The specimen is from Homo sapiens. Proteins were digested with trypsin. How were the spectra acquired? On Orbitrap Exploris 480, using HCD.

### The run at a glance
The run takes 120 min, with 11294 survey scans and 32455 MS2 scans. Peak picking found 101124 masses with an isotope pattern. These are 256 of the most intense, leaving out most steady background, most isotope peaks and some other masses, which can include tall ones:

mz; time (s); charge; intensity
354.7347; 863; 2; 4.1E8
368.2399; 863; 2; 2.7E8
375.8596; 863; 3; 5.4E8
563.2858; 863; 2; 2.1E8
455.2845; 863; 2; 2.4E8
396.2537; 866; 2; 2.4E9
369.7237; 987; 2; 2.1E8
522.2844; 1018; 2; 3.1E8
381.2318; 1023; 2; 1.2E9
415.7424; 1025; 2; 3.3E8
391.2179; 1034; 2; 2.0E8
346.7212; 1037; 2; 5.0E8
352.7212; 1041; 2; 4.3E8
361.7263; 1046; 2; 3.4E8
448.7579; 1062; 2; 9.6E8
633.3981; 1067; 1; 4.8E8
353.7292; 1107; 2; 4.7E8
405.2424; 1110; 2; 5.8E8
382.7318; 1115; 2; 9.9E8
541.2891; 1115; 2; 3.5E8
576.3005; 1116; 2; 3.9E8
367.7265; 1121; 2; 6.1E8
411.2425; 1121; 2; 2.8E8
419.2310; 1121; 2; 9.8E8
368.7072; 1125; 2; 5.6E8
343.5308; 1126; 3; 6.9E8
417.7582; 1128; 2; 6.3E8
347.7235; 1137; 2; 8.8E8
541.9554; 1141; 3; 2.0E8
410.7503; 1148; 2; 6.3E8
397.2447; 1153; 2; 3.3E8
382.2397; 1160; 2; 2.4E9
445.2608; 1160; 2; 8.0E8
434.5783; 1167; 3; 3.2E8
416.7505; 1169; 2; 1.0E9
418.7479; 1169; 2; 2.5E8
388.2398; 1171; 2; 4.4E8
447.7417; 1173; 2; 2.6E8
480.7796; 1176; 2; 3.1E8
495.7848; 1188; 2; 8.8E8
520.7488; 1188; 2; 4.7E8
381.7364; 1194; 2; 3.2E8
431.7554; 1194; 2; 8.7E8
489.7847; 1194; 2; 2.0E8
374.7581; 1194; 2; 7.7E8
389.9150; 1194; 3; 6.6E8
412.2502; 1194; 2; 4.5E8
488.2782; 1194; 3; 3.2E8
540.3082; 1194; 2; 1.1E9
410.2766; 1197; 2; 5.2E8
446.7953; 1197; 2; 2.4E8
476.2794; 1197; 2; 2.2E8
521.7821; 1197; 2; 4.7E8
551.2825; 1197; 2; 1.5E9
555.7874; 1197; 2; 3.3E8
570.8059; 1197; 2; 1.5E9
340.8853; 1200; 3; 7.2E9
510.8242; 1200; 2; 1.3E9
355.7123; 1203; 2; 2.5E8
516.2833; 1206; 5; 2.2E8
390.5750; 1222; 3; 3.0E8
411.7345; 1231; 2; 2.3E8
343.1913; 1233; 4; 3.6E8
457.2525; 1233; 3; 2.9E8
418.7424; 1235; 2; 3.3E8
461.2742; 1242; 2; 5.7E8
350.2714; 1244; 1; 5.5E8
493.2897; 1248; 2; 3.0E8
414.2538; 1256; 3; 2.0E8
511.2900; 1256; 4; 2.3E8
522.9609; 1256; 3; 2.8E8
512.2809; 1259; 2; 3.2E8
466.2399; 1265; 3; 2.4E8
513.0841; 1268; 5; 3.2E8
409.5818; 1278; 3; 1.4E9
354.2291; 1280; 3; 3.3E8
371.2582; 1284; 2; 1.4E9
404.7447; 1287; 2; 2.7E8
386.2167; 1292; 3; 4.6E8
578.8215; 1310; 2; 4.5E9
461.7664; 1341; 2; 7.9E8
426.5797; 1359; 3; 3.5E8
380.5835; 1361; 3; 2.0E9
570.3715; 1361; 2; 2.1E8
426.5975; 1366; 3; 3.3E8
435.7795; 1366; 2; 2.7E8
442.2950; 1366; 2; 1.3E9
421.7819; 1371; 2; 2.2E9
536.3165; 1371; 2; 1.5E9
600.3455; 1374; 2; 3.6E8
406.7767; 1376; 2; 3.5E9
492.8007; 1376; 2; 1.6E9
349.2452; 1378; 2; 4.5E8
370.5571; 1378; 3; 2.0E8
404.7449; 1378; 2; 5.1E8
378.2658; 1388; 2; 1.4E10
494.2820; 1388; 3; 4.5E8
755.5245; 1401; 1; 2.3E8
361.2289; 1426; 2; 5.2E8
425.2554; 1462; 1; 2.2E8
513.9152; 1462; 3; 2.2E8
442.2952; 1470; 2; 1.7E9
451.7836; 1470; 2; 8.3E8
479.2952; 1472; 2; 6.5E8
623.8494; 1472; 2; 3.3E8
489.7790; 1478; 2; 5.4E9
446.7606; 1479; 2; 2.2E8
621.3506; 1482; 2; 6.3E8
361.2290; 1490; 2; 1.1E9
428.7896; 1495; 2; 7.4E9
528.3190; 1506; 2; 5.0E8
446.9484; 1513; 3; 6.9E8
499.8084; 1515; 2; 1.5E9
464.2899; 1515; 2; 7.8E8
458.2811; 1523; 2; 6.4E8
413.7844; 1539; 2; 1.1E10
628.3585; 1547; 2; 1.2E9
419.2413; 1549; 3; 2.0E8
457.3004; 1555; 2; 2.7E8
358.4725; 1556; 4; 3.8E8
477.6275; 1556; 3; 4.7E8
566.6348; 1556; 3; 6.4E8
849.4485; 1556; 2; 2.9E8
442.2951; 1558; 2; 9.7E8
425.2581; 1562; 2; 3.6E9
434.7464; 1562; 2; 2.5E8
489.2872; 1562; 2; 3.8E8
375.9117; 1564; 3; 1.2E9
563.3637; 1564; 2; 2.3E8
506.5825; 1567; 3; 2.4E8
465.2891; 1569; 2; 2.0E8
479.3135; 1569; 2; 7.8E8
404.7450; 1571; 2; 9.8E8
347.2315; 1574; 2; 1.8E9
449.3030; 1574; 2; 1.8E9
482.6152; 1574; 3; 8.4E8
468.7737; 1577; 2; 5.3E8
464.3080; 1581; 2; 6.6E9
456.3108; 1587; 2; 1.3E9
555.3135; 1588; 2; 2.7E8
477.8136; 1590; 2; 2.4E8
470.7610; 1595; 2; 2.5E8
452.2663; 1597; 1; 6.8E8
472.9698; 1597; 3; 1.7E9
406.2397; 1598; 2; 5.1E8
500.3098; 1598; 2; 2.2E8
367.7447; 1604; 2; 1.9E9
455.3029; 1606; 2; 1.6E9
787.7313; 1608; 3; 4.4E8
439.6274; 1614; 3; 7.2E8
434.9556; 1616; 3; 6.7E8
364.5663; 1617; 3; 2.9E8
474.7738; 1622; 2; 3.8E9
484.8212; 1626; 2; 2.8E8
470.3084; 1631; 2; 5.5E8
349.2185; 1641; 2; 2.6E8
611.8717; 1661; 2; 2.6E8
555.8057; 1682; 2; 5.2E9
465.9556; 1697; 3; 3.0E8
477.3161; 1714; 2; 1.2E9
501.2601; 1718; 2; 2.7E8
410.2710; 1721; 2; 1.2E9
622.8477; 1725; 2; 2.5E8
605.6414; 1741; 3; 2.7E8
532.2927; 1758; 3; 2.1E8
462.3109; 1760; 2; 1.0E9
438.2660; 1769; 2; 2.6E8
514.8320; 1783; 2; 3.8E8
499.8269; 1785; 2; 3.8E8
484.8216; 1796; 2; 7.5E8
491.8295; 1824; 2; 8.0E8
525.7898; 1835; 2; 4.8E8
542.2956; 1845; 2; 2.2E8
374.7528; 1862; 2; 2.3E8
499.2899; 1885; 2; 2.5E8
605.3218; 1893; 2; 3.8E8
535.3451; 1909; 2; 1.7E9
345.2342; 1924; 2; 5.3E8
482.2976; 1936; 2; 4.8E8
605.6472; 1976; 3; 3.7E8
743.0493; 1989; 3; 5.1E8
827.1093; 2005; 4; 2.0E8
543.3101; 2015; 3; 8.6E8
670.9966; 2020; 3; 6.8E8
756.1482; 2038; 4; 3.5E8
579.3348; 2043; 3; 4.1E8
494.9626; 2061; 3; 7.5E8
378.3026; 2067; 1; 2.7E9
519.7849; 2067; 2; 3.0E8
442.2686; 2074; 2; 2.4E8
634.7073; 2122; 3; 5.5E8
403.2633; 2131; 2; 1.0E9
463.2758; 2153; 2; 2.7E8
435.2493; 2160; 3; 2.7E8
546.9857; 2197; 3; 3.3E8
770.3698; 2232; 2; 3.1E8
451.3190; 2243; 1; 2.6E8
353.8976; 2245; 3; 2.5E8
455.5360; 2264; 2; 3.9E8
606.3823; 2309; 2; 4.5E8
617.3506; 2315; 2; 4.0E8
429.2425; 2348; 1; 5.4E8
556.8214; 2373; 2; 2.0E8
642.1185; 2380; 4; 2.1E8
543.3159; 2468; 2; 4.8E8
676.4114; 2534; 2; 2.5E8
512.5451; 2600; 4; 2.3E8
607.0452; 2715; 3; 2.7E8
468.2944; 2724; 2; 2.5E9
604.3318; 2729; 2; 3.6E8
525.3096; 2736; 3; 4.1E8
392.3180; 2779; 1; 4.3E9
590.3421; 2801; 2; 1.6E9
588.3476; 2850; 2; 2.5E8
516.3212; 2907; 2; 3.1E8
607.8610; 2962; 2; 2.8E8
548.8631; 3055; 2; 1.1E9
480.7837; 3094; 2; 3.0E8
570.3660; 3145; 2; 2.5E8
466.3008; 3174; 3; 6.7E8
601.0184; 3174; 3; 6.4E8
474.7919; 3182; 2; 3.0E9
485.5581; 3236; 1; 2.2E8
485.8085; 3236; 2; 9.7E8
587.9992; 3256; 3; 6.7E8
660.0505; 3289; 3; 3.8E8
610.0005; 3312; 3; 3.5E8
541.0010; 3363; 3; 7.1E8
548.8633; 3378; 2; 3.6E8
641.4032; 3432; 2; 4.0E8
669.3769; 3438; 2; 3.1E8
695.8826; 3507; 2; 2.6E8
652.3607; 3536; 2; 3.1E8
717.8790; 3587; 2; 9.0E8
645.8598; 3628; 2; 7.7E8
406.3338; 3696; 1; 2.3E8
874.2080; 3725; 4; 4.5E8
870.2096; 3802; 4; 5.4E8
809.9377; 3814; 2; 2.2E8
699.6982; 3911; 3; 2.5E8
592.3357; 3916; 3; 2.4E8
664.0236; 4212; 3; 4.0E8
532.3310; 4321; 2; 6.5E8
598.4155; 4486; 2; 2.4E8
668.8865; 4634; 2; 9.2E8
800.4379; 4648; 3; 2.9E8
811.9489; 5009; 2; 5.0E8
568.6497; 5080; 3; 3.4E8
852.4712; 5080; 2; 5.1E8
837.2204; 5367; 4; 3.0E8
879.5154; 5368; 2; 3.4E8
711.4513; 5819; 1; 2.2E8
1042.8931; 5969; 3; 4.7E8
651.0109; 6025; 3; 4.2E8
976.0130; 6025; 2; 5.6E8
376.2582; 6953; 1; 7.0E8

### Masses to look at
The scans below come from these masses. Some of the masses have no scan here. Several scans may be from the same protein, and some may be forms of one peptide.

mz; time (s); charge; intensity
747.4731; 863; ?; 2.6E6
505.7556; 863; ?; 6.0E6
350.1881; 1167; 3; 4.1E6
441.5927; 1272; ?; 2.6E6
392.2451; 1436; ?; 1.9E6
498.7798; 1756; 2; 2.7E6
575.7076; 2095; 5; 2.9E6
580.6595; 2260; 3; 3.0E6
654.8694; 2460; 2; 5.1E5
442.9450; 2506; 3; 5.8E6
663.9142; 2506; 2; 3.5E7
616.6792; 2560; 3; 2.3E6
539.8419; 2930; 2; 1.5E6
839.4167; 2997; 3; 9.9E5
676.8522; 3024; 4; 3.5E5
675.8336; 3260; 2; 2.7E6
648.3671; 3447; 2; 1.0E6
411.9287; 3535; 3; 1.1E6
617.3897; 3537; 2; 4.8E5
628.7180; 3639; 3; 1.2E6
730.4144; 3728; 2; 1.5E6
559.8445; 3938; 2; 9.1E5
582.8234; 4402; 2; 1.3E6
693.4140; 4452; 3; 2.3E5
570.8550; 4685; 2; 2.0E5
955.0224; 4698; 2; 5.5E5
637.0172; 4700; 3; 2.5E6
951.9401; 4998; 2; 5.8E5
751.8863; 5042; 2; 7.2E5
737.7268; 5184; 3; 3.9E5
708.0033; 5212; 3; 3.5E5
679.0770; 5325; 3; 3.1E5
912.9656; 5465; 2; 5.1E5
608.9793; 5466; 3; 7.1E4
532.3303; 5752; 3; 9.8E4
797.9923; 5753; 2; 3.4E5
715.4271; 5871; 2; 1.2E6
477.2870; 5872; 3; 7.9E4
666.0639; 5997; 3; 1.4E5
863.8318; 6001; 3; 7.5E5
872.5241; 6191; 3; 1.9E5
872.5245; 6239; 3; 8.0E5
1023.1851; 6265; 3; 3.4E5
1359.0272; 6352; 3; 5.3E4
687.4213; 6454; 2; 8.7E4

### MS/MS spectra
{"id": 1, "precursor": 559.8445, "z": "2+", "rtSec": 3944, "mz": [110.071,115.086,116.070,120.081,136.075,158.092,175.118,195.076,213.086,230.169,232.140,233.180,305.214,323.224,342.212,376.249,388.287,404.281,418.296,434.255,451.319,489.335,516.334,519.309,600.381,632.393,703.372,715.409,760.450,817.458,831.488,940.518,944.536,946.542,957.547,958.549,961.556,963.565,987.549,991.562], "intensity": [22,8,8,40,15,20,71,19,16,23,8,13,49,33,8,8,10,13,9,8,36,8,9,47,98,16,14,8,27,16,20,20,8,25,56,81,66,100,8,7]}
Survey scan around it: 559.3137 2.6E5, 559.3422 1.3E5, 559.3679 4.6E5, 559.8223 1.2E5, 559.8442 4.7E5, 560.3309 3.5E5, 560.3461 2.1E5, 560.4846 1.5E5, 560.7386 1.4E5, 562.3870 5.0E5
Peak annotations:
175.12 y1
600.38 y5
715.41 y6
404.28 b1
519.31 b2
632.39 b3
760.45 b4
831.49 b5
158.09 y1-NH3
342.21 y3-NH3
305.21 intact tag
Peptide: (tmtpro)-VDIQALR
How sure: very high, 99%
From: Unconventional myosin-If (MYO1F, O00160)

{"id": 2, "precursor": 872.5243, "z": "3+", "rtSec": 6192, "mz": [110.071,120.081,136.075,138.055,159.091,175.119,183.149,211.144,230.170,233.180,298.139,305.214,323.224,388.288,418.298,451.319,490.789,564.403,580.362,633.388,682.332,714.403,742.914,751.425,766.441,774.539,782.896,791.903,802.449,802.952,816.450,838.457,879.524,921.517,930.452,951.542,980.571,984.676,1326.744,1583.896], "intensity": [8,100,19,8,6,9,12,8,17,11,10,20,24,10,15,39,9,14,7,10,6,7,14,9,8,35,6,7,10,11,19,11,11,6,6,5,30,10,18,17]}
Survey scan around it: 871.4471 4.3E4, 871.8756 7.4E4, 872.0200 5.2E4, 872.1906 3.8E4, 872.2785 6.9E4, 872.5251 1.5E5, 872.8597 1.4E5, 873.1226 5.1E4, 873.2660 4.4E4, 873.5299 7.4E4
Peak annotations:
451.32 y1
564.40 y2
774.54 y4
984.68 y6
682.33 b3
714.40 b7²⁺
742.91 b8²⁺
816.45 b9²⁺
921.52 b11²⁺
183.15 internal PL-CO
211.14 internal PL
120.08 immonium F
305.21 intact tag
Peptide: (tmtpro)-FN(deam)DK(tmtpro)LAEGFPLPLLK(tmtpro)
How sure: high, 95%
From: Lipopolysaccharide-binding protein (LBP, P18428)

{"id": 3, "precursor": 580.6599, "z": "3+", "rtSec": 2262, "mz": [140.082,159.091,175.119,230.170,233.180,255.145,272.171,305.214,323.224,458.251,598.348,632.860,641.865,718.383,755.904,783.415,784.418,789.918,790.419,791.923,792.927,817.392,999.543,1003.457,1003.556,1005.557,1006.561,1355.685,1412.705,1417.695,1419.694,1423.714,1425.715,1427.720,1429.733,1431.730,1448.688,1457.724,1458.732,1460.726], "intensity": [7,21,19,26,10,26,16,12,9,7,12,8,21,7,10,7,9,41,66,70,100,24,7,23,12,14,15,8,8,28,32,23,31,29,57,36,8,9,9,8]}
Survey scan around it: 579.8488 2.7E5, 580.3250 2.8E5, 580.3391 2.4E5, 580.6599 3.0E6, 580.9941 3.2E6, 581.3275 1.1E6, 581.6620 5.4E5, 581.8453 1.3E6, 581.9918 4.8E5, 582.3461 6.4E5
Peak annotations:
175.12 y1
272.17 y2
458.25 y3
817.39 y7
1003.46 y9
598.35 b6²⁺
641.87 b7²⁺
255.15 y2-NH3
632.86 b7-H2O²⁺
159.09 immonium W
305.21 intact tag
Peptide: (tmtpro)-K(tmtpro)GESGQSWPR
How sure: very high, 99%
From: Prostaglandin E synthase 3 (PTGES3, Q15185)

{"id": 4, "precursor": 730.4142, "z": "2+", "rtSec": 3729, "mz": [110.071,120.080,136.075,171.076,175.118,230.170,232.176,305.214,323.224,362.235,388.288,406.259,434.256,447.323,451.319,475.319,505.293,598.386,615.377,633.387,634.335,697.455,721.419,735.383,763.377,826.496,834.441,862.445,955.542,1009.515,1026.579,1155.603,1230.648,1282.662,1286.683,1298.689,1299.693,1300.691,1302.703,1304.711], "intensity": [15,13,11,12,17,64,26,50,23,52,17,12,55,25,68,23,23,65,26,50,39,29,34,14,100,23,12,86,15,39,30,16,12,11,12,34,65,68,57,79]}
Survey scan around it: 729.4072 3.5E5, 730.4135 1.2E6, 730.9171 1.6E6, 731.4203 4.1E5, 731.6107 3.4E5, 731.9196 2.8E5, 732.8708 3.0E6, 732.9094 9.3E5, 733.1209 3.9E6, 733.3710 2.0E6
Peak annotations:
451.32 y1
598.39 y2
697.46 y3
826.50 y4
955.54 y5
1026.58 y6
434.26 b1
505.29 b2
634.34 b3
763.38 b4
862.45 b5
1009.52 b6
406.26 a1
735.38 a4
120.08 immonium F
305.21 intact tag
Peptide: (tmtpro)-EAQ(deam)EVFK(tmtpro)
How sure: very high, 99%
From: Apolipoprotein B-100 (APOB, P04114)

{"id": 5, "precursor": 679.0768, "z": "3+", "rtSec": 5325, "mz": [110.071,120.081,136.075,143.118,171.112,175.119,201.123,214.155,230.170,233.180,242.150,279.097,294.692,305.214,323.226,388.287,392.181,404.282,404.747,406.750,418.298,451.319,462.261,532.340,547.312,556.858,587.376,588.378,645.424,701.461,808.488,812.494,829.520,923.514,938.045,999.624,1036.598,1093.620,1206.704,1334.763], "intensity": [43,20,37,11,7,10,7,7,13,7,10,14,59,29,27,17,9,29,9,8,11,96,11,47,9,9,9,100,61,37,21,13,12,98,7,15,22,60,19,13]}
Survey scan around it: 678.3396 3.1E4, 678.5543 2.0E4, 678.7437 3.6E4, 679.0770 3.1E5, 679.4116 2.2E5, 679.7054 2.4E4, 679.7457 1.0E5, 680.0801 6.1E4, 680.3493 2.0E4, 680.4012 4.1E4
Peak annotations:
451.32 y1
588.38 y2
294.69 y2²⁺
701.46 y3
829.52 y4
999.62 y6
556.86 y7²⁺
404.28 b1
532.34 b2
645.42 b3
808.49 b4
923.51 b5
1036.60 b6
1093.62 b7
1206.70 b8
1334.76 b9
812.49 y4-NH3
406.75 y4-NH3²⁺
143.12 internal LG-CO
171.11 internal LG
214.16 internal QL-CO
242.15 internal QL
279.10 internal YD
392.18 internal LYD
110.07 immonium H
136.08 immonium Y
305.21 intact tag
Peptide: (tmtpro)-VQLYDLGLQIHK(tmtpro)
How sure: very high, 99%
From: Lipopolysaccharide-binding protein (LBP, P18428)

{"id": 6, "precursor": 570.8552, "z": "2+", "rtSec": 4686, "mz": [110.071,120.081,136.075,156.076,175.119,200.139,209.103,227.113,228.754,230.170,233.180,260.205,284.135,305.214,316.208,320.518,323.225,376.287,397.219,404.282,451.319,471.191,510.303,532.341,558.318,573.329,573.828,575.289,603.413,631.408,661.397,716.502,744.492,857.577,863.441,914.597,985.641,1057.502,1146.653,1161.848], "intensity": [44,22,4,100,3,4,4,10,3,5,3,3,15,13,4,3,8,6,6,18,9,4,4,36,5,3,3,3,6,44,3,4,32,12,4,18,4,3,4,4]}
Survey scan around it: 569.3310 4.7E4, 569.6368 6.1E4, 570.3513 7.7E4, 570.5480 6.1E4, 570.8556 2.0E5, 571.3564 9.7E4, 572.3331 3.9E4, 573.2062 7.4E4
Peak annotations:
156.08 y1
227.11 y2
284.14 y3
397.22 y4
510.30 y5
404.28 b1
532.34 b2
631.41 b3
744.49 b4
857.58 b5
914.60 b6
985.64 b7
209.10 y2-H2O
376.29 a1
603.41 a3
716.50 a4
110.07 immonium H
305.21 intact tag
Peptide: (tmtpro)-VQVLLGAH
How sure: very high, 99%
From: Complement factor D (CFD, P00746)

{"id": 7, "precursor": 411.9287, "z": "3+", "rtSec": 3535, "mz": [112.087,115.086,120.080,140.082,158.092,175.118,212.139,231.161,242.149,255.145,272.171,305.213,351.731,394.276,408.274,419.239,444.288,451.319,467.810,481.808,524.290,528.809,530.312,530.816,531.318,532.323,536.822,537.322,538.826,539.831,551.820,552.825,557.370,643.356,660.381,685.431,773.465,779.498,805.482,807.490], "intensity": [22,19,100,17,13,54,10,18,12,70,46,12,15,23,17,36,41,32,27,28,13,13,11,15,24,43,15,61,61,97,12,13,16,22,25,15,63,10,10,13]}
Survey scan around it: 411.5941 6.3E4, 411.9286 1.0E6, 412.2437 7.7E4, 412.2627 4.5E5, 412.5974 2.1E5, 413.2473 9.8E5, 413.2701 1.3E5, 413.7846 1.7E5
Peak annotations:
175.12 y1
272.17 y2
419.24 y3
532.32 y4
660.38 y5
773.47 y6
231.16 b1²⁺
351.73 b3²⁺
408.27 b4²⁺
481.81 b5²⁺
158.09 y1-NH3
255.15 y2-NH3
643.36 y5-NH3
557.37 b2-NH3
685.43 b3-NH3
242.15 internal LQ
112.09 immonium R-NH3
120.08 immonium F
305.21 intact tag
Peptide: (tmtpro)-RLQLFPR
How sure: very high, 99%
From: Keratinocyte proline-rich protein (KPRP, Q5T749) (or a close relative), a common contaminant

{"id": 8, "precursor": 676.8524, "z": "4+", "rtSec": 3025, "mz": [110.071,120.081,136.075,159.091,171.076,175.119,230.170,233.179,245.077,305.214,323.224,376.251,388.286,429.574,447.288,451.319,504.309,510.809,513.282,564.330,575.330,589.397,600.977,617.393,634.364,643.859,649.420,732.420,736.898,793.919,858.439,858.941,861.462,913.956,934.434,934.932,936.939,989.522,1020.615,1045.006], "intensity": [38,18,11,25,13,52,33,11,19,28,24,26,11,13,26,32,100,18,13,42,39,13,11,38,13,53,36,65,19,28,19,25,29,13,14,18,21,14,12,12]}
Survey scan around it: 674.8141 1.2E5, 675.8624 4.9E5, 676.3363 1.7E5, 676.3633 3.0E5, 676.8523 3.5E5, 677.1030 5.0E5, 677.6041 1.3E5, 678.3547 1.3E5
Peak annotations:
175.12 y1
1020.62 y6
510.81 y6²⁺
575.33 y7²⁺
643.86 y8²⁺
429.57 y8³⁺
736.90 y9²⁺
793.92 y10²⁺
858.44 y11²⁺
376.25 b1
447.29 b2
504.31 b3
617.39 b4
732.42 b5
861.46 b6
989.52 b7
513.28 y4-H2O
913.96 y12-NH3²⁺
589.40 a4
245.08 internal DE
110.07 immonium H
159.09 immonium W
305.21 intact tag
858.94 y11²⁺ isotope
Peptide: (tmtpro)-AAGIDEQENWHEGK(tmtpro)ENIR
How sure: very high, 99%
From: Cytosol aminopeptidase (LAP3, P28838)

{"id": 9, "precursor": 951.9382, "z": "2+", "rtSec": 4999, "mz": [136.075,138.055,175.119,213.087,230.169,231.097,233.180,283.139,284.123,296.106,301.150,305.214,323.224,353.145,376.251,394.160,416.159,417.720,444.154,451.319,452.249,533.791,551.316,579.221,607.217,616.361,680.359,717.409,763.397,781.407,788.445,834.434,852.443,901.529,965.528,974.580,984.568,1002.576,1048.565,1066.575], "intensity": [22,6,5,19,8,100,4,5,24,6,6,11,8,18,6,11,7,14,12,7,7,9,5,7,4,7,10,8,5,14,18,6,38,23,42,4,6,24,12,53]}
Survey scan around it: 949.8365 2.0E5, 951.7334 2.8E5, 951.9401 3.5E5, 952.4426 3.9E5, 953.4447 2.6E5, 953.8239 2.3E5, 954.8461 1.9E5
Peak annotations:
231.10 y2
394.16 y3
452.25 b1
551.32 b2
680.36 b3
781.41 b4
852.44 b5
965.53 b6
1066.58 b7
213.09 y2-H2O
607.22 y5-H2O
616.36 b3-CH4SO
717.41 b4-CH4SO
763.40 b4-H2O
788.45 b5-CH4SO
834.43 b5-H2O
901.53 b6-CH4SO
1002.58 b7-CH4SO
1048.57 b7-H2O
284.12 internal PDA
444.15 internal PDAC(cam)
136.08 immonium Y
305.21 intact tag
Peptide: (tmtpro)-M(ox)VETALTPDAC(cam)YPD
How sure: very high, 99%
From: Immunoglobulin J chain (JCHAIN, P01591)

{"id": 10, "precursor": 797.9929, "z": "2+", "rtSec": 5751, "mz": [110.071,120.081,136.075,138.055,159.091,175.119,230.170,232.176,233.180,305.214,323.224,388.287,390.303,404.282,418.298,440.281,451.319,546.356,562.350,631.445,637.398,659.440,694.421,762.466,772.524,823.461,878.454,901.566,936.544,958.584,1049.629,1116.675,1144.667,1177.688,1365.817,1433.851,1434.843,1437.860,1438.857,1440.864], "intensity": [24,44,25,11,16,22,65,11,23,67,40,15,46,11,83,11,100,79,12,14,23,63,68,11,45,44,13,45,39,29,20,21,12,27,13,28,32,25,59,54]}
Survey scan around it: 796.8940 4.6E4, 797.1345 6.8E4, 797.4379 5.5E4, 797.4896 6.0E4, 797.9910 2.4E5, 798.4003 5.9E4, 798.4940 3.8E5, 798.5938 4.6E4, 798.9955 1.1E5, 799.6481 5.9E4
Peak annotations:
451.32 y1
637.40 y2
694.42 y3
823.46 y4
936.54 y5
1049.63 y6
1177.69 y7
418.30 b1
546.36 b2
659.44 b3
772.52 b4
901.57 b5
958.58 b6
1144.67 b7
390.30 a1
631.45 a3
1116.68 a7
159.09 immonium W
305.21 intact tag
Peptide: (tmtpro)-IQILEGWK(tmtpro)
How sure: very high, 99%
From: NAD(P)H dehydrogenase [quinone] 1 (NQO1, P15559)

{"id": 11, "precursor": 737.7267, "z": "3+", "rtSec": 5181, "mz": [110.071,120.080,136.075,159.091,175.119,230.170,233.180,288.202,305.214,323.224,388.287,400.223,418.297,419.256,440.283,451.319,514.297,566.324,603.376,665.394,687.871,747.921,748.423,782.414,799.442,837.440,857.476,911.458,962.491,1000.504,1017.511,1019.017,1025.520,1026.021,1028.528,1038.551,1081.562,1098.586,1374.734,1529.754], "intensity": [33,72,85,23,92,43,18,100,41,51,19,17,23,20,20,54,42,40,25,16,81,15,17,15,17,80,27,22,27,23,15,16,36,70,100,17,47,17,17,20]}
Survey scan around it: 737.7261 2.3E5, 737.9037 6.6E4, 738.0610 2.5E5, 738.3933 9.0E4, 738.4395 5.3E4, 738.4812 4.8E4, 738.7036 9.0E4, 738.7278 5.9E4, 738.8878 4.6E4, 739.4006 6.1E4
Peak annotations:
175.12 y1
288.20 y2
514.30 y4
799.44 y6
400.22 y6²⁺
1098.59 y9
1374.73 y11
687.87 y11²⁺
419.26 b1
566.32 b2
665.39 b3
837.44 b5
1000.50 b6
962.49 b14²⁺
782.41 y6-NH3
911.46 y7-NH3
1081.56 y9-NH3
1529.75 y13-NH3
120.08 immonium F
136.08 immonium Y
305.21 intact tag
Peptide: (tmtpro)-NFVGDYLGLEERPELR
How sure: very high, 99%
From: Unconventional myosin-If (MYO1F, O00160)

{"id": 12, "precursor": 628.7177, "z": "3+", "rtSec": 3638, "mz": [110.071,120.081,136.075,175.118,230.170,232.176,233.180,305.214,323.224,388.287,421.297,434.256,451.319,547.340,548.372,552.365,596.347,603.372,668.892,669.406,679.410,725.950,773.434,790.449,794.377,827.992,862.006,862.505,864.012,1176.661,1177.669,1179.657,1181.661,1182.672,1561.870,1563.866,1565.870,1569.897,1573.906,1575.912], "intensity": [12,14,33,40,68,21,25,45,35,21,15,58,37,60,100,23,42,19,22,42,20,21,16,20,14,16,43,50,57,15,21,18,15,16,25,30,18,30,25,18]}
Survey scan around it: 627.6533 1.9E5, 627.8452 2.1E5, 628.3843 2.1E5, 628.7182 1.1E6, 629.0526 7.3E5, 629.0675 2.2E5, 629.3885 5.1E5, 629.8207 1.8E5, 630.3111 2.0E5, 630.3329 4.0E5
Peak annotations:
451.32 y1
548.37 y2
679.41 y3
669.41 y6²⁺
725.95 y7²⁺
434.26 b1
547.34 b2
773.43 b4
603.37 b5²⁺
668.89 b6²⁺
790.45 internal PEK(tmtpro)M
305.21 intact tag
Peptide: (tmtpro)-ELPEK(tmtpro)MPK(tmtpro)
How sure: very high, 99%
From: Decorin (DCN, P07585)

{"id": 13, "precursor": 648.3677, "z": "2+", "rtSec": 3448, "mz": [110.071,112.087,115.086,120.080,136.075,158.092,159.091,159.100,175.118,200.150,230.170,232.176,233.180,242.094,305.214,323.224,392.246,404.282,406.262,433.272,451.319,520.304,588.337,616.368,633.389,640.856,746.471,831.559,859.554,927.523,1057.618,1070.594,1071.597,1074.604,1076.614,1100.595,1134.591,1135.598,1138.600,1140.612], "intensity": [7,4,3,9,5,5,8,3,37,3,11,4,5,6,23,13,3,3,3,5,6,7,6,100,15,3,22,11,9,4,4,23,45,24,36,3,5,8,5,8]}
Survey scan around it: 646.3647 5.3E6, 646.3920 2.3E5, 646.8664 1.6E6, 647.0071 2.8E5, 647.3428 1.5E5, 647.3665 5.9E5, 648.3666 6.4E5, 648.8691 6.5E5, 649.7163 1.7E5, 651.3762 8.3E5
Peak annotations:
175.12 y1
392.25 b1
520.30 b2
633.39 b3
746.47 b4
859.55 b5
158.09 y1-NH3
1057.62 b7-CH4SO
831.56 a5
616.37 precursor-CH4SO²⁺
112.09 immonium R-NH3
305.21 intact tag
Peptide: (tmtpro)-SQLLIM(ox)DR
How sure: high, 85%
From: Syntaxin-binding protein 2 (STXBP2, Q15833)

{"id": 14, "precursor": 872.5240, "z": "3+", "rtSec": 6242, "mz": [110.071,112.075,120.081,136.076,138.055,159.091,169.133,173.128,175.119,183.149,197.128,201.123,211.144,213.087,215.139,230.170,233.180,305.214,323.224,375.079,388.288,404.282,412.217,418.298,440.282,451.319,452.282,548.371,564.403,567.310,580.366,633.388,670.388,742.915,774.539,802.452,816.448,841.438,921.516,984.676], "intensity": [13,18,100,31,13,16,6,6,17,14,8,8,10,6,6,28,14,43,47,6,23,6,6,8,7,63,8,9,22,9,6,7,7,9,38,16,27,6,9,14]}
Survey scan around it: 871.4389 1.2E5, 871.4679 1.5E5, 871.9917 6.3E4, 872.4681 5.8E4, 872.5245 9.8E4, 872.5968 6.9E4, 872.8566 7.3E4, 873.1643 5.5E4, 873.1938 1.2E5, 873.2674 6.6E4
Same precursor as scan 2. Shared peaks include scan 2's b8²⁺, b9²⁺, b11²⁺, y1, y2, y4 and y6.
Peak annotations:
451.32 y1
564.40 y2
774.54 y4
984.68 y6
452.28 b1
567.31 b2
742.92 b8²⁺
816.45 b9²⁺
921.52 b11²⁺
183.15 internal PL-CO
211.14 internal PL
120.08 immonium F
305.21 intact tag
Peptide: (tmtpro)-FN(deam)DK(tmtpro)LAEGFPLPLLK(tmtpro)
How sure: very high, 98%
From: Lipopolysaccharide-binding protein (LBP, P18428)

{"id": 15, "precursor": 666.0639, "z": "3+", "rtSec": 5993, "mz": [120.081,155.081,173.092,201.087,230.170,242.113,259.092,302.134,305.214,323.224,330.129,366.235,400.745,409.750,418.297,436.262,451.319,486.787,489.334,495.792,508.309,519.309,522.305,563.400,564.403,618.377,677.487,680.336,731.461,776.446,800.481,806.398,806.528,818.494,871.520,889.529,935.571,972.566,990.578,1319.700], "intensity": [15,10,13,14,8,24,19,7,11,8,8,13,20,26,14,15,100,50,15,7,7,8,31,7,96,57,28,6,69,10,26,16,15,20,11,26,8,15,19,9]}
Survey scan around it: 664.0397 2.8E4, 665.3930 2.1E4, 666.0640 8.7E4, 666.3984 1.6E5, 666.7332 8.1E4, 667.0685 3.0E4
Peak annotations:
451.32 y1
564.40 y2
677.49 y3
806.53 y4
935.57 y5
418.30 b1
489.33 b2
618.38 b3
731.46 b4
818.49 b5
889.53 b6
990.58 b7
1319.70 b10
800.48 b5-H2O
871.52 b6-H2O
972.57 b7-H2O
155.08 internal AT-H2O
173.09 internal AT
201.09 internal AE
259.09 internal Q(deam)E
302.13 internal TAQ(deam)
330.13 internal AQ(deam)E
305.21 intact tag
Peptide: (tmtpro)-IAELSATAQ(deam)EIIK(tmtpro)
How sure: very high, 99%
From: Apolipoprotein B-100 (APOB, P04114)

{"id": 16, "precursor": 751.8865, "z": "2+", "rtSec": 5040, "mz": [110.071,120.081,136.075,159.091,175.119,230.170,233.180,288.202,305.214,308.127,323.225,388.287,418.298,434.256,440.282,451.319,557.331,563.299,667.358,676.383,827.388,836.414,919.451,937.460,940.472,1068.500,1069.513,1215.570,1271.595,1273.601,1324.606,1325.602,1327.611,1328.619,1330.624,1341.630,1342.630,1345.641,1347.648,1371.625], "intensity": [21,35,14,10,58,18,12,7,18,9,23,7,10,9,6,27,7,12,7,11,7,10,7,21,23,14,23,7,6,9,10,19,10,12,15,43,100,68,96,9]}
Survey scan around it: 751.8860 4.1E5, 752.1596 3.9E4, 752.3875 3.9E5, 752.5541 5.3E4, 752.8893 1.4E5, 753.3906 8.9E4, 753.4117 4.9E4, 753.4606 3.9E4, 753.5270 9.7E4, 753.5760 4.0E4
Peak annotations:
175.12 y1
288.20 y2
667.36 y5
827.39 y6
940.47 y7
1069.51 y8
434.26 b1
563.30 b2
676.38 b3
836.41 b4
937.46 b5
1068.50 b6
1215.57 b7
919.45 b5-H2O
120.08 immonium F
305.21 intact tag
Peptide: (tmtpro)-EELC(cam)TMFIR
How sure: very high, 99%
From: Apolipoprotein B-100 (APOB, P04114)

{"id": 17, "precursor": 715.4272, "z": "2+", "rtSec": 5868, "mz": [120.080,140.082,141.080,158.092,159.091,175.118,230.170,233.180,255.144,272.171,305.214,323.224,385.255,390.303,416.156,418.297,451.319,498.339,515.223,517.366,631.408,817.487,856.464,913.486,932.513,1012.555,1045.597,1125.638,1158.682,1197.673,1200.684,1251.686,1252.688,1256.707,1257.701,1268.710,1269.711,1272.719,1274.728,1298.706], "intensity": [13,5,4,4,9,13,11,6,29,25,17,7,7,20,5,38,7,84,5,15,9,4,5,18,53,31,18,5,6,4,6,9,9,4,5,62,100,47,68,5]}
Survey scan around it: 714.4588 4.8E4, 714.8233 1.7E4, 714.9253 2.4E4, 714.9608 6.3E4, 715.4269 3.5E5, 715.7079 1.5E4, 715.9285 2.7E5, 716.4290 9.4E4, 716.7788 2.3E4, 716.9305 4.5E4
Peak annotations:
175.12 y1
272.17 y2
385.26 y3
498.34 y4
856.46 y7
913.49 y8
1012.56 y9
418.30 b1
517.37 b2
631.41 b4
817.49 b5
932.51 b6
1045.60 b7
1158.68 b8
158.09 y1-NH3
255.14 y2-NH3
390.30 a1
416.16 internal GGWD
159.09 immonium W
305.21 intact tag
Peptide: (tmtpro)-IVGGWDLLPR
How sure: very high, 99%
From: L-amino-acid oxidase (IL4I1, Q96RQ9)

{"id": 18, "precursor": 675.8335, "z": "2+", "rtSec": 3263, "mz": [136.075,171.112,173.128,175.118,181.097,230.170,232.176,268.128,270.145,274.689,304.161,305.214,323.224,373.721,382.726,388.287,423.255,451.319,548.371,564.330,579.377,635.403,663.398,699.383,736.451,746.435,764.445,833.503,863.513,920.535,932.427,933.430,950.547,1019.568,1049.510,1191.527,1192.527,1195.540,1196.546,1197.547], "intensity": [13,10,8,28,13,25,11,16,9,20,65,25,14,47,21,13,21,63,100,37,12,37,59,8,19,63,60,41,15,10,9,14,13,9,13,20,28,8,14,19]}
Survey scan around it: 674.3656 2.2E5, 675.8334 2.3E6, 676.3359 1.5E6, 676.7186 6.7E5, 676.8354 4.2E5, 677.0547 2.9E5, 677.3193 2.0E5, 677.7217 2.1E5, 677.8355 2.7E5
Peak annotations: no assignments
Peptide: no reliable match

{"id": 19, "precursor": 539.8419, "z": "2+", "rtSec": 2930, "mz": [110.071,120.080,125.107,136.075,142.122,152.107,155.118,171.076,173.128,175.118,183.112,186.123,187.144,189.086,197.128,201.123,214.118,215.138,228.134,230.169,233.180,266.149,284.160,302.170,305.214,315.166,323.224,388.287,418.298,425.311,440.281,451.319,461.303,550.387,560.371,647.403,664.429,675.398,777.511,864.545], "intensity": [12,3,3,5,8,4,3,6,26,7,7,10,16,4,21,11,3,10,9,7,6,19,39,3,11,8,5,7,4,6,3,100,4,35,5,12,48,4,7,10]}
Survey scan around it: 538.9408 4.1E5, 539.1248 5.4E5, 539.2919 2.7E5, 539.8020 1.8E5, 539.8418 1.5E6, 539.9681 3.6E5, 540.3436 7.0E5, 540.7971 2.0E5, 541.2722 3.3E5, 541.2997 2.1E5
Peak annotations:
451.32 y1
550.39 y2
664.43 y3
777.51 y4
864.55 y5
215.14 b2
302.17 b3
647.40 y3-NH3
197.13 b2-H2O
284.16 b3-H2O
187.14 a2
171.08 internal TS-H2O
173.13 internal SL-CO
183.11 internal SL-H2O
186.12 internal NV-CO
189.09 internal TS
201.12 internal SL
214.12 internal NV
228.13 internal LN
315.17 internal SLN
305.21 intact tag
Peptide: LTSLNVK(tmtpro)
How sure: very high, 99%
From: Polypyrimidine tract-binding protein 1 (PTBP1, P26599) (or a close relative)

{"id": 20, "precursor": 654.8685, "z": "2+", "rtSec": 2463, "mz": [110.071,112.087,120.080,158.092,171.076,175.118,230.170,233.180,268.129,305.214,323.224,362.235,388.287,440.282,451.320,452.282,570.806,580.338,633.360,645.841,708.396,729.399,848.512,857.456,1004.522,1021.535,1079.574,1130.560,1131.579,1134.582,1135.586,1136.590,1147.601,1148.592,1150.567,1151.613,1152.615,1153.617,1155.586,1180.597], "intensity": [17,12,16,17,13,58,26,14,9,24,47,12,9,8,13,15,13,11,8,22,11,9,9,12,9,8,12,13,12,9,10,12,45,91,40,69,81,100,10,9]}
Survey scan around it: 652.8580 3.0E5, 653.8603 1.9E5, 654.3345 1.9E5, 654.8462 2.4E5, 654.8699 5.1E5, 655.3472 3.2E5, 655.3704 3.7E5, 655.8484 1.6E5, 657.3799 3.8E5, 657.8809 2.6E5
Peak annotations:
175.12 y1
729.40 y6
857.46 y7
452.28 b1
580.34 b2
708.40 b3
1021.54 b6
158.09 y1-NH3
112.09 immonium R-NH3
120.08 immonium F
305.21 intact tag
Peptide: (tmtpro)-FQQQQGLR
How sure: very high, 99%
From: Phosphoribosylformylglycinamidine synthase (PFAS, O15067)

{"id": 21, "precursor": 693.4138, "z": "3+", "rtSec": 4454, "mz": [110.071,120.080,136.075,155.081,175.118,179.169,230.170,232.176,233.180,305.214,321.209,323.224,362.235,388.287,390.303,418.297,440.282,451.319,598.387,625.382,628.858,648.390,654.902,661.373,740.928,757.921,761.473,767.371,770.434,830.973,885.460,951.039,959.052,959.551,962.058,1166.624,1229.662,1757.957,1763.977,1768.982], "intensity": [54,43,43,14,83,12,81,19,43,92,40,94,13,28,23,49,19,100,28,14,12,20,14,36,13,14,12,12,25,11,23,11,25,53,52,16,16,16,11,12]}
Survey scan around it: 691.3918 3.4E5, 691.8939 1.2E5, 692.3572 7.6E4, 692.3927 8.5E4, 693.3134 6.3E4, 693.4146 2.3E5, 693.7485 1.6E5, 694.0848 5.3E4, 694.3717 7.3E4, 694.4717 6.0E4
Peak annotations:
451.32 y1
598.39 y2
770.43 y4
885.46 y5
830.97 y9²⁺
418.30 b1
648.39 b3
761.47 b4
654.90 b6²⁺
740.93 b8²⁺
390.30 a1
120.08 immonium F
305.21 intact tag
Peptide: (tmtpro)-ITEIK(tmtpro)DGDFK(tmtpro)
How sure: very high, 99%
From: Decorin (DCN, P07585)

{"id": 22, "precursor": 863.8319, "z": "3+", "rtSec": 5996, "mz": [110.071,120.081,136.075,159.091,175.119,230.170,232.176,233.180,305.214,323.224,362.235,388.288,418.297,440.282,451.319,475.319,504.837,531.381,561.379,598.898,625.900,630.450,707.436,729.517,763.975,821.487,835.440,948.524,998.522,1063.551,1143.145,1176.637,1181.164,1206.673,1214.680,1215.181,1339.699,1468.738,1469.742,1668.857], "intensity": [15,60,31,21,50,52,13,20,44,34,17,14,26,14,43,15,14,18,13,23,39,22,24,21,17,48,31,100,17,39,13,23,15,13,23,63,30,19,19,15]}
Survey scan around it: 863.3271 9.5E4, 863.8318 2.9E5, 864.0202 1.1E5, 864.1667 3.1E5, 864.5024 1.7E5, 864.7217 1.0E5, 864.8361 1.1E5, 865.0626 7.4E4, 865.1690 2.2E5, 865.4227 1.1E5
Peak annotations: no assignments
Peptide: no reliable match

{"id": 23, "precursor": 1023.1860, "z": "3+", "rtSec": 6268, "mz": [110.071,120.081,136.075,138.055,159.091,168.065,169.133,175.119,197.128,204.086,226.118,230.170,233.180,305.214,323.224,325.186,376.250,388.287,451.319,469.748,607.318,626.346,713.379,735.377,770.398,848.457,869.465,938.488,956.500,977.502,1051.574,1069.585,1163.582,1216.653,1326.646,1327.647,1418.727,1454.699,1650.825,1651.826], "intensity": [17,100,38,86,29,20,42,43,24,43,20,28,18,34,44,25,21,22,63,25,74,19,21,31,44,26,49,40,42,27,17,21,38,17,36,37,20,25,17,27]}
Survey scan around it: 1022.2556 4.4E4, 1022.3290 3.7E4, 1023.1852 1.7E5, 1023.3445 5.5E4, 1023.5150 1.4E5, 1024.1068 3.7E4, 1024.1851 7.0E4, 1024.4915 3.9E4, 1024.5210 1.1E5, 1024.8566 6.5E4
Peak annotations:
175.12 y1
607.32 y5
735.38 y6
848.46 y7
977.50 y8
1163.58 y9
1326.65 y10
1454.70 y11
1650.83 y13
376.25 b1
626.35 b3
713.38 b4
770.40 b5
869.47 b6
956.50 b7
1069.59 b8
1216.65 b9
938.49 b7-H2O
1051.57 b8-H2O
169.13 internal PV-CO
197.13 internal PV
226.12 internal QP
325.19 internal PVQ
120.08 immonium F
136.08 immonium Y
159.09 immonium W
305.21 intact tag
1327.65 y10 isotope
1651.83 y13 isotope
Peptide: (tmtpro)-ASYSGVSLFSNPVQYWEIQPSTFR
How sure: very high, 99%
From: Decorin (DCN, P07585)

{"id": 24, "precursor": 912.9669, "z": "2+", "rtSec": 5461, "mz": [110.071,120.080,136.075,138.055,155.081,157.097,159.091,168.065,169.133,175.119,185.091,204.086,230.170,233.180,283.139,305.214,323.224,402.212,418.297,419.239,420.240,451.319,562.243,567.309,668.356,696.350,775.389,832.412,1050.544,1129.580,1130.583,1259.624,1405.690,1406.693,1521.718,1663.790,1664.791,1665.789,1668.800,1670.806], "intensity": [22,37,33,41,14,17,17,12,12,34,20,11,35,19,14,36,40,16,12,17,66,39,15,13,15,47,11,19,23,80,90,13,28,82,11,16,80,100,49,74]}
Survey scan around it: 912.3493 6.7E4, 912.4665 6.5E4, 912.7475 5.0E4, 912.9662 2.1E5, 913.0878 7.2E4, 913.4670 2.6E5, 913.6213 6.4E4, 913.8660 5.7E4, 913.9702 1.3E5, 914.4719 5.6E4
Peak annotations:
175.12 y1
419.24 y3
775.39 y6
832.41 y7
1129.58 y10
1405.69 y12
420.24 b1
567.31 b2
696.35 b3
1050.54 b7
1406.69 b10
402.21 y3-NH3
562.24 y4-NH3
668.36 a3
120.08 immonium F
305.21 intact tag
1130.58 y10 isotope
Peptide: (tmtpro)-DFEPSLGPVC(cam)PFR
How sure: very high, 99%
From: Decorin (DCN, P07585)

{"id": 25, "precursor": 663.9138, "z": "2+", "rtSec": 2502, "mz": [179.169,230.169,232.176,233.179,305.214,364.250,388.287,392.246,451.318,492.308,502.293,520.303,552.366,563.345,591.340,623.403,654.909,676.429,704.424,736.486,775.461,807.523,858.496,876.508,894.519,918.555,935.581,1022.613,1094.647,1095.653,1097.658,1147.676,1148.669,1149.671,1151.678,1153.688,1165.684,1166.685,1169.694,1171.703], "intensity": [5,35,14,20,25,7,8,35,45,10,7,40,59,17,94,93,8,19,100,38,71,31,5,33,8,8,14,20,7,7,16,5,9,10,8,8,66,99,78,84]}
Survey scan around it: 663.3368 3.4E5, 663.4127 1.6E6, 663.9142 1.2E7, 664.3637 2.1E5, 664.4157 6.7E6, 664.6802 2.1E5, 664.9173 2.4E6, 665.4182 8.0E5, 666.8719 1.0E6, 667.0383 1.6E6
Peak annotations:
451.32 y1
552.37 y2
623.40 y3
736.49 y4
807.52 y5
935.58 y6
392.25 b1
520.30 b2
591.34 b3
704.42 b4
775.46 b5
876.51 b6
918.56 y6-NH3
502.29 b2-H2O
858.50 b6-H2O
364.25 a1
492.31 a2
563.35 a3
676.43 a4
654.91 precursor-H2O²⁺
305.21 intact tag
Peptide: (tmtpro)-SQAIATK(tmtpro)
How sure: very high, 99%
From: Apolipoprotein B-100 (APOB, P04114)

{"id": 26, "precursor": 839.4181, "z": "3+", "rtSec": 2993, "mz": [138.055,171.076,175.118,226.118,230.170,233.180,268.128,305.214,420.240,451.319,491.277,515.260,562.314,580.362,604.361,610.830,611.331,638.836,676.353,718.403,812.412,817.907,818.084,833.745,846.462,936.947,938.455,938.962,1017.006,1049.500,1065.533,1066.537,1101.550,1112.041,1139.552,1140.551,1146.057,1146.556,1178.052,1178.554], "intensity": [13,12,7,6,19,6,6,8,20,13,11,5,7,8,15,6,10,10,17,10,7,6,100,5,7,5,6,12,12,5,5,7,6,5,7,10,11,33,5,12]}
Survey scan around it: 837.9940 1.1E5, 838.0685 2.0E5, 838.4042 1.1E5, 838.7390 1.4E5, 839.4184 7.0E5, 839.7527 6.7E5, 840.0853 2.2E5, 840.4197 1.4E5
Peak annotations:
451.32 y1
580.36 y2
676.35 y8²⁺
420.24 b1
491.28 b2
604.36 b3
718.40 b4
846.46 b5
1101.55 b8-CH4SO
818.08 precursor-CH4SO³⁺
833.75 precursor-NH3³⁺
305.21 intact tag
Peptide: (tmtpro)-DAINQGM(ox)DEELERDEK(tmtpro)
How sure: very high, 99%
From: Pyruvate dehydrogenase E1 component subunit beta, mitochondrial (PDHB, P11177)

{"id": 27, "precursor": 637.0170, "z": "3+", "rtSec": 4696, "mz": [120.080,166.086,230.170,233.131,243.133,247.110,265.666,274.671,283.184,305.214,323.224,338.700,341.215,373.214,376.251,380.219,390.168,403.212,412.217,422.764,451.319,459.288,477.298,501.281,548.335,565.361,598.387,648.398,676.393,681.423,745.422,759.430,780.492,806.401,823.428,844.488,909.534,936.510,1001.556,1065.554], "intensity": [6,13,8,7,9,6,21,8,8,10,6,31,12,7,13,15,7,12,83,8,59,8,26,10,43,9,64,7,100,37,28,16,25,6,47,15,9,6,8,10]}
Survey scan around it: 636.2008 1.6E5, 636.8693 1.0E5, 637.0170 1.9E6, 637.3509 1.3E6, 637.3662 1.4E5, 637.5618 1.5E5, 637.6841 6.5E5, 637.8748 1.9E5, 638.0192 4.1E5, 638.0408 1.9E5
Peak annotations:
451.32 y1
598.39 y2
745.42 y3
373.21 y3²⁺
844.49 y4
376.25 b1
477.30 b2
548.34 b3
676.39 b4
823.43 b5
936.51 b6
1065.55 b7
681.42 y3-CH4SO
341.22 y3-CH4SO²⁺
780.49 y4-CH4SO
909.53 y5-CH4SO
459.29 b2-H2O
759.43 b5-CH4SO
806.40 b5-NH3
1001.56 b7-CH4SO
648.40 a4
243.13 internal LE
247.11 internal VM(ox)
390.17 internal M(ox)LE
120.08 immonium F
305.21 intact tag
Peptide: (tmtpro)-ATAQM(ox)LEVM(ox)FK(tmtpro)
How sure: very high, 99%
From: Lipopolysaccharide-binding protein (LBP, P18428)

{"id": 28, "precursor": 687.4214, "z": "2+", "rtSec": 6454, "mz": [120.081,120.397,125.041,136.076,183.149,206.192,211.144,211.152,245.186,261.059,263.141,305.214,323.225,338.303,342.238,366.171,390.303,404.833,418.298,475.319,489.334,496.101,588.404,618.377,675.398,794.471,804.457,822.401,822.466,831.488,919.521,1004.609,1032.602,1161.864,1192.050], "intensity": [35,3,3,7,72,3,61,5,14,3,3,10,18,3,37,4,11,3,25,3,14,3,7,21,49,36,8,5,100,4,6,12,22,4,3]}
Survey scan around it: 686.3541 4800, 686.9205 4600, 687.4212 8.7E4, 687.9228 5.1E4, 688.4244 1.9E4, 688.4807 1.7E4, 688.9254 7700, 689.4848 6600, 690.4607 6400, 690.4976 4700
Peak annotations:
245.19 y2
342.24 y3
418.30 b1
489.33 b2
618.38 b3
675.40 b4
822.47 b5
919.52 b6
1032.60 b7
804.46 b5-H2O
390.30 a1
794.47 a5
1004.61 a7
183.15 internal PL-CO
211.14 internal PL
120.08 immonium F
305.21 intact tag
Peptide: (tmtpro)-LAEGFPLPLL
How sure: very high, 99%
From: Lipopolysaccharide-binding protein (LBP, P18428)

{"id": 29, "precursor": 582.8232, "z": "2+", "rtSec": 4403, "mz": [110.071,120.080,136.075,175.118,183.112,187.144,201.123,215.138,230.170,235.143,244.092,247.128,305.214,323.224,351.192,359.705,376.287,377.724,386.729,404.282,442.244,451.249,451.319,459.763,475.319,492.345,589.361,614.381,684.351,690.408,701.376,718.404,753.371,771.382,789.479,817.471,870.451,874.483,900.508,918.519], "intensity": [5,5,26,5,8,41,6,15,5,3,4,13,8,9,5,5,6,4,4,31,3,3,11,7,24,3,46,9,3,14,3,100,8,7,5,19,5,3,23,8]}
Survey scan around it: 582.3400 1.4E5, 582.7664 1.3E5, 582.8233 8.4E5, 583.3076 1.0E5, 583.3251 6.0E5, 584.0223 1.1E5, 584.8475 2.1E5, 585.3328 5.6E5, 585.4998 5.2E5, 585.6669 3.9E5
Peak annotations:
247.13 y2
404.28 b1
475.32 b2
589.36 b3
718.40 b4
817.47 b5
918.52 b6
701.38 b4-NH3
900.51 b6-H2O
376.29 a1
690.41 a4
789.48 a5
183.11 internal VT-H2O
187.14 internal TL-CO
201.12 internal VT
215.14 internal TL
244.09 internal NE
305.21 intact tag
Peptide: (tmtpro)-VANEVTLN(deam)
How sure: very high, 99%
From: Lumican (LUM, P51884)

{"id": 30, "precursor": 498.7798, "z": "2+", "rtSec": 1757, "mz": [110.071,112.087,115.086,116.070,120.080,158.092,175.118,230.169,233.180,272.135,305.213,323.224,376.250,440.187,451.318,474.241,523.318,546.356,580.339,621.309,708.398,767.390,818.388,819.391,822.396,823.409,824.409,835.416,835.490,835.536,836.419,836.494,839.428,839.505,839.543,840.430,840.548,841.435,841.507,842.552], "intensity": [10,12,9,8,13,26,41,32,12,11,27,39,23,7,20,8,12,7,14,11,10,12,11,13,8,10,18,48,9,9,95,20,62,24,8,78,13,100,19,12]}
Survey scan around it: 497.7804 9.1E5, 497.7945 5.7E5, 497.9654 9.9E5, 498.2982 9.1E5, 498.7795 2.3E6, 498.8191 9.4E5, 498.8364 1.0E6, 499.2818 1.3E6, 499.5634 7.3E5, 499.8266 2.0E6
Peak annotations:
175.12 y1
474.24 y5
621.31 y6
376.25 b1
523.32 b2
580.34 b3
708.40 b4
158.09 y1-NH3
272.14 y3-NH3
112.09 immonium R-NH3
120.08 immonium F
305.21 intact tag
Peptide: (tmtpro)-AFGQGGR
How sure: very high, 99%
From: DCC-interacting protein 13-alpha (APPL1, Q9UKG1)

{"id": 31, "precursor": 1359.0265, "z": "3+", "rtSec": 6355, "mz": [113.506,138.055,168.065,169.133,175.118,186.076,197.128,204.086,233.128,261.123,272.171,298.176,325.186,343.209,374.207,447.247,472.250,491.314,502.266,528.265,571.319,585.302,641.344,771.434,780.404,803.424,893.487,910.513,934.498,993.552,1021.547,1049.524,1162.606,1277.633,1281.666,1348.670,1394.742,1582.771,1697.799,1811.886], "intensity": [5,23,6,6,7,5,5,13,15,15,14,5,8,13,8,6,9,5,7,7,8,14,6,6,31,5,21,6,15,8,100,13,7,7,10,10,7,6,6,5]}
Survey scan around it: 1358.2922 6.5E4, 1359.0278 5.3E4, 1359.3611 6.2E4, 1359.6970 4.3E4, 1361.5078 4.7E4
Peak annotations:
175.12 y1
272.17 y2
343.21 y3
472.25 y4
571.32 y5
771.43 y7
934.50 y8
1049.52 y9
1162.61 y10
1277.63 y11
1348.67 y12
1582.77 y14
1697.80 y15
491.31 b2
780.40 b5
893.49 b6
1021.55 b7
1281.67 b9
1394.74 b10
993.55 a7
169.13 internal PV-CO
197.13 internal PV
233.13 internal PY-CO
261.12 internal PY
298.18 internal PVT
374.21 internal PYL
502.27 internal LQPY
528.27 internal PVTTE
Peptide: (tmtpro)-SVSSDLQPYLQTLPVTTEIDSFADIDYSLVEAPR with an M+1 precursor
How sure: very high, 98%
From: Lipopolysaccharide-binding protein (LBP, P18428)

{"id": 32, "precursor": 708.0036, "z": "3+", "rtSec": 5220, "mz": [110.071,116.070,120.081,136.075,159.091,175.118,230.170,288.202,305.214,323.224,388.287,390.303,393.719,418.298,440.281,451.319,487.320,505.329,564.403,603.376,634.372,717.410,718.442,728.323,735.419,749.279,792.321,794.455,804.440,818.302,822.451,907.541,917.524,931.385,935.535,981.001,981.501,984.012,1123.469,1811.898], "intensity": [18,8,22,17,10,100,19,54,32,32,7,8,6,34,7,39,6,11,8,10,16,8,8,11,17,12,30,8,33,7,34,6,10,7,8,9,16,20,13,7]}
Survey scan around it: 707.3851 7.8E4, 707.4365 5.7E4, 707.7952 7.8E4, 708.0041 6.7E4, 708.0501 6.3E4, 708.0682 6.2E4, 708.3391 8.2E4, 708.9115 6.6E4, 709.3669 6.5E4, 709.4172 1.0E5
Peak annotations:
175.12 y1
288.20 y2
418.30 b1
505.33 b2
634.37 b3
735.42 b4
822.45 b5
935.54 b6
1123.47 y9-CH4SO
487.32 b2-H2O
717.41 b4-H2O
804.44 b5-H2O
917.52 b6-H2O
390.30 a1
794.46 a5
907.54 a6
749.28 internal PPDM(ox)YE
136.08 immonium Y
305.21 intact tag
Peptide: (tmtpro)-ISETSLPPDM(ox)YEC(triox)LR
How sure: low, 55%
Runners-up: (tmtpro)-ISETSLP(ox)PDMYEC(triox)LR, very low, 15%; (tmtpro)-ISETSLPP(ox)DMYEC(triox)LR, very low, 15%
From: Lumican (LUM, P51884)

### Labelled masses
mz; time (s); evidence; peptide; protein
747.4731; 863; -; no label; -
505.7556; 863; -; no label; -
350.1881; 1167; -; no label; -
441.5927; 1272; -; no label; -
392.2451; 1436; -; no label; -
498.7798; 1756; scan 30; (tmtpro)-AFGQGGR; APPL1
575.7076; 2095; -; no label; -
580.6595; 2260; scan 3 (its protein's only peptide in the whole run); (tmtpro)-K(tmtpro)GESGQSWPR; PTGES3 (rests on one peptide)
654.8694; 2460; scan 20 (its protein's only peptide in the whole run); (tmtpro)-FQQQQGLR; PFAS (rests on one peptide)
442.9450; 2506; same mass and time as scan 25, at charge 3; (tmtpro)-SQAIATK(tmtpro); APOB
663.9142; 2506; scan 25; (tmtpro)-SQAIATK(tmtpro); APOB
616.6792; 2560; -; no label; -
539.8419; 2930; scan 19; LTSLNVK(tmtpro); PTBP1 (or a close relative)
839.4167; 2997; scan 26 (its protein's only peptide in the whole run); (tmtpro)-DAINQGM(ox)DEELERDEK(tmtpro); PDHB (rests on one peptide)
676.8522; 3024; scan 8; (tmtpro)-AAGIDEQENWHEGK(tmtpro)ENIR; LAP3
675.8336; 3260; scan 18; no label; -
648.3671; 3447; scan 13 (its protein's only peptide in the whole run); (tmtpro)-SQLLIM(ox)DR; STXBP2 (rests on one peptide)
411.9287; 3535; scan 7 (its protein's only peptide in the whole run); (tmtpro)-RLQLFPR; KPRP (or a close relative), a contaminant (rests on one peptide)
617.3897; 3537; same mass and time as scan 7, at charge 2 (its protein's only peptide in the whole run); (tmtpro)-RLQLFPR; KPRP (or a close relative), a contaminant (rests on one peptide)
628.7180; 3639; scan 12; (tmtpro)-ELPEK(tmtpro)MPK(tmtpro); DCN
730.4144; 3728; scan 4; (tmtpro)-EAQ(deam)EVFK(tmtpro); APOB
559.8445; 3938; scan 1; (tmtpro)-VDIQALR; MYO1F
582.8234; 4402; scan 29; (tmtpro)-VANEVTLN(deam); LUM
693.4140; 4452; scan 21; (tmtpro)-ITEIK(tmtpro)DGDFK(tmtpro); DCN
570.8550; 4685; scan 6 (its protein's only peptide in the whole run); (tmtpro)-VQVLLGAH; CFD (rests on one peptide)
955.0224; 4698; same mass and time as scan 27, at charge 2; (tmtpro)-ATAQM(ox)LEVM(ox)FK(tmtpro); LBP
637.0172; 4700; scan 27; (tmtpro)-ATAQM(ox)LEVM(ox)FK(tmtpro); LBP
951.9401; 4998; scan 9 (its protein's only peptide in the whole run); (tmtpro)-M(ox)VETALTPDAC(cam)YPD; JCHAIN (rests on one peptide)
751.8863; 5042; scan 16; (tmtpro)-EELC(cam)TMFIR; APOB
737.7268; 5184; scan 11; (tmtpro)-NFVGDYLGLEERPELR; MYO1F
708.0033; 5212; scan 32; (tmtpro)-ISETSLPPDM(ox)YEC(triox)LR (site uncertain); LUM
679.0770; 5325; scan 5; (tmtpro)-VQLYDLGLQIHK(tmtpro); LBP
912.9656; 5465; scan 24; (tmtpro)-DFEPSLGPVC(cam)PFR; DCN
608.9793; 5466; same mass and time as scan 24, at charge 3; (tmtpro)-DFEPSLGPVC(cam)PFR; DCN
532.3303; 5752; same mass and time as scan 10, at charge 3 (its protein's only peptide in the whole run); (tmtpro)-IQILEGWK(tmtpro); NQO1 (rests on one peptide)
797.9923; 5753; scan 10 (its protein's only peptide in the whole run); (tmtpro)-IQILEGWK(tmtpro); NQO1 (rests on one peptide)
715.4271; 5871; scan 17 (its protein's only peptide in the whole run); (tmtpro)-IVGGWDLLPR; IL4I1 (rests on one peptide)
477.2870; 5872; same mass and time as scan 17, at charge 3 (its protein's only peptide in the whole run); (tmtpro)-IVGGWDLLPR; IL4I1 (rests on one peptide)
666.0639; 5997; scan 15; (tmtpro)-IAELSATAQ(deam)EIIK(tmtpro); APOB
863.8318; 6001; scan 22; no label; -
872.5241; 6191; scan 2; (tmtpro)-FN(deam)DK(tmtpro)LAEGFPLPLLK(tmtpro); LBP
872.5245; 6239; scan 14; (tmtpro)-FN(deam)DK(tmtpro)LAEGFPLPLLK(tmtpro); LBP
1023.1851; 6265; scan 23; (tmtpro)-ASYSGVSLFSNPVQYWEIQPSTFR; DCN
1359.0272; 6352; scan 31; (tmtpro)-SVSSDLQPYLQTLPVTTEIDSFADIDYSLVEAPR with an M+1 precursor; LBP
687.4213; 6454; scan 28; (tmtpro)-LAEGFPLPLL; LBP

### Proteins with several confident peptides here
- Scans 1 and 11: 2 peptides of Unconventional myosin-If (MYO1F, O00160). These scans cover residues 738-753 and 814-820 of its 1098 residues.
- Scans 2, 5, 14, 27, 28 and 31: 5 peptides of Lipopolysaccharide-binding protein (LBP, P18428). These scans cover residues 204-248, 440-454 and 456-467 of its 481 residues.
- Scans 4, 15, 16 and 25: 4 peptides of Apolipoprotein B-100 (APOB, P04114). These scans cover residues 4214-4222, 4279-4285 and 4466-4485 of its 4563 residues.
- Scans 12, 21, 23 and 24: 4 peptides of Decorin (DCN, P07585). These scans cover residues 45-57, 93-102, 143-150 and 322-345 of its 359 residues.
- Scans 29 and 32: 2 peptides of Lumican (LUM, P51884). These scans cover residues 316-338 of its 338 residues.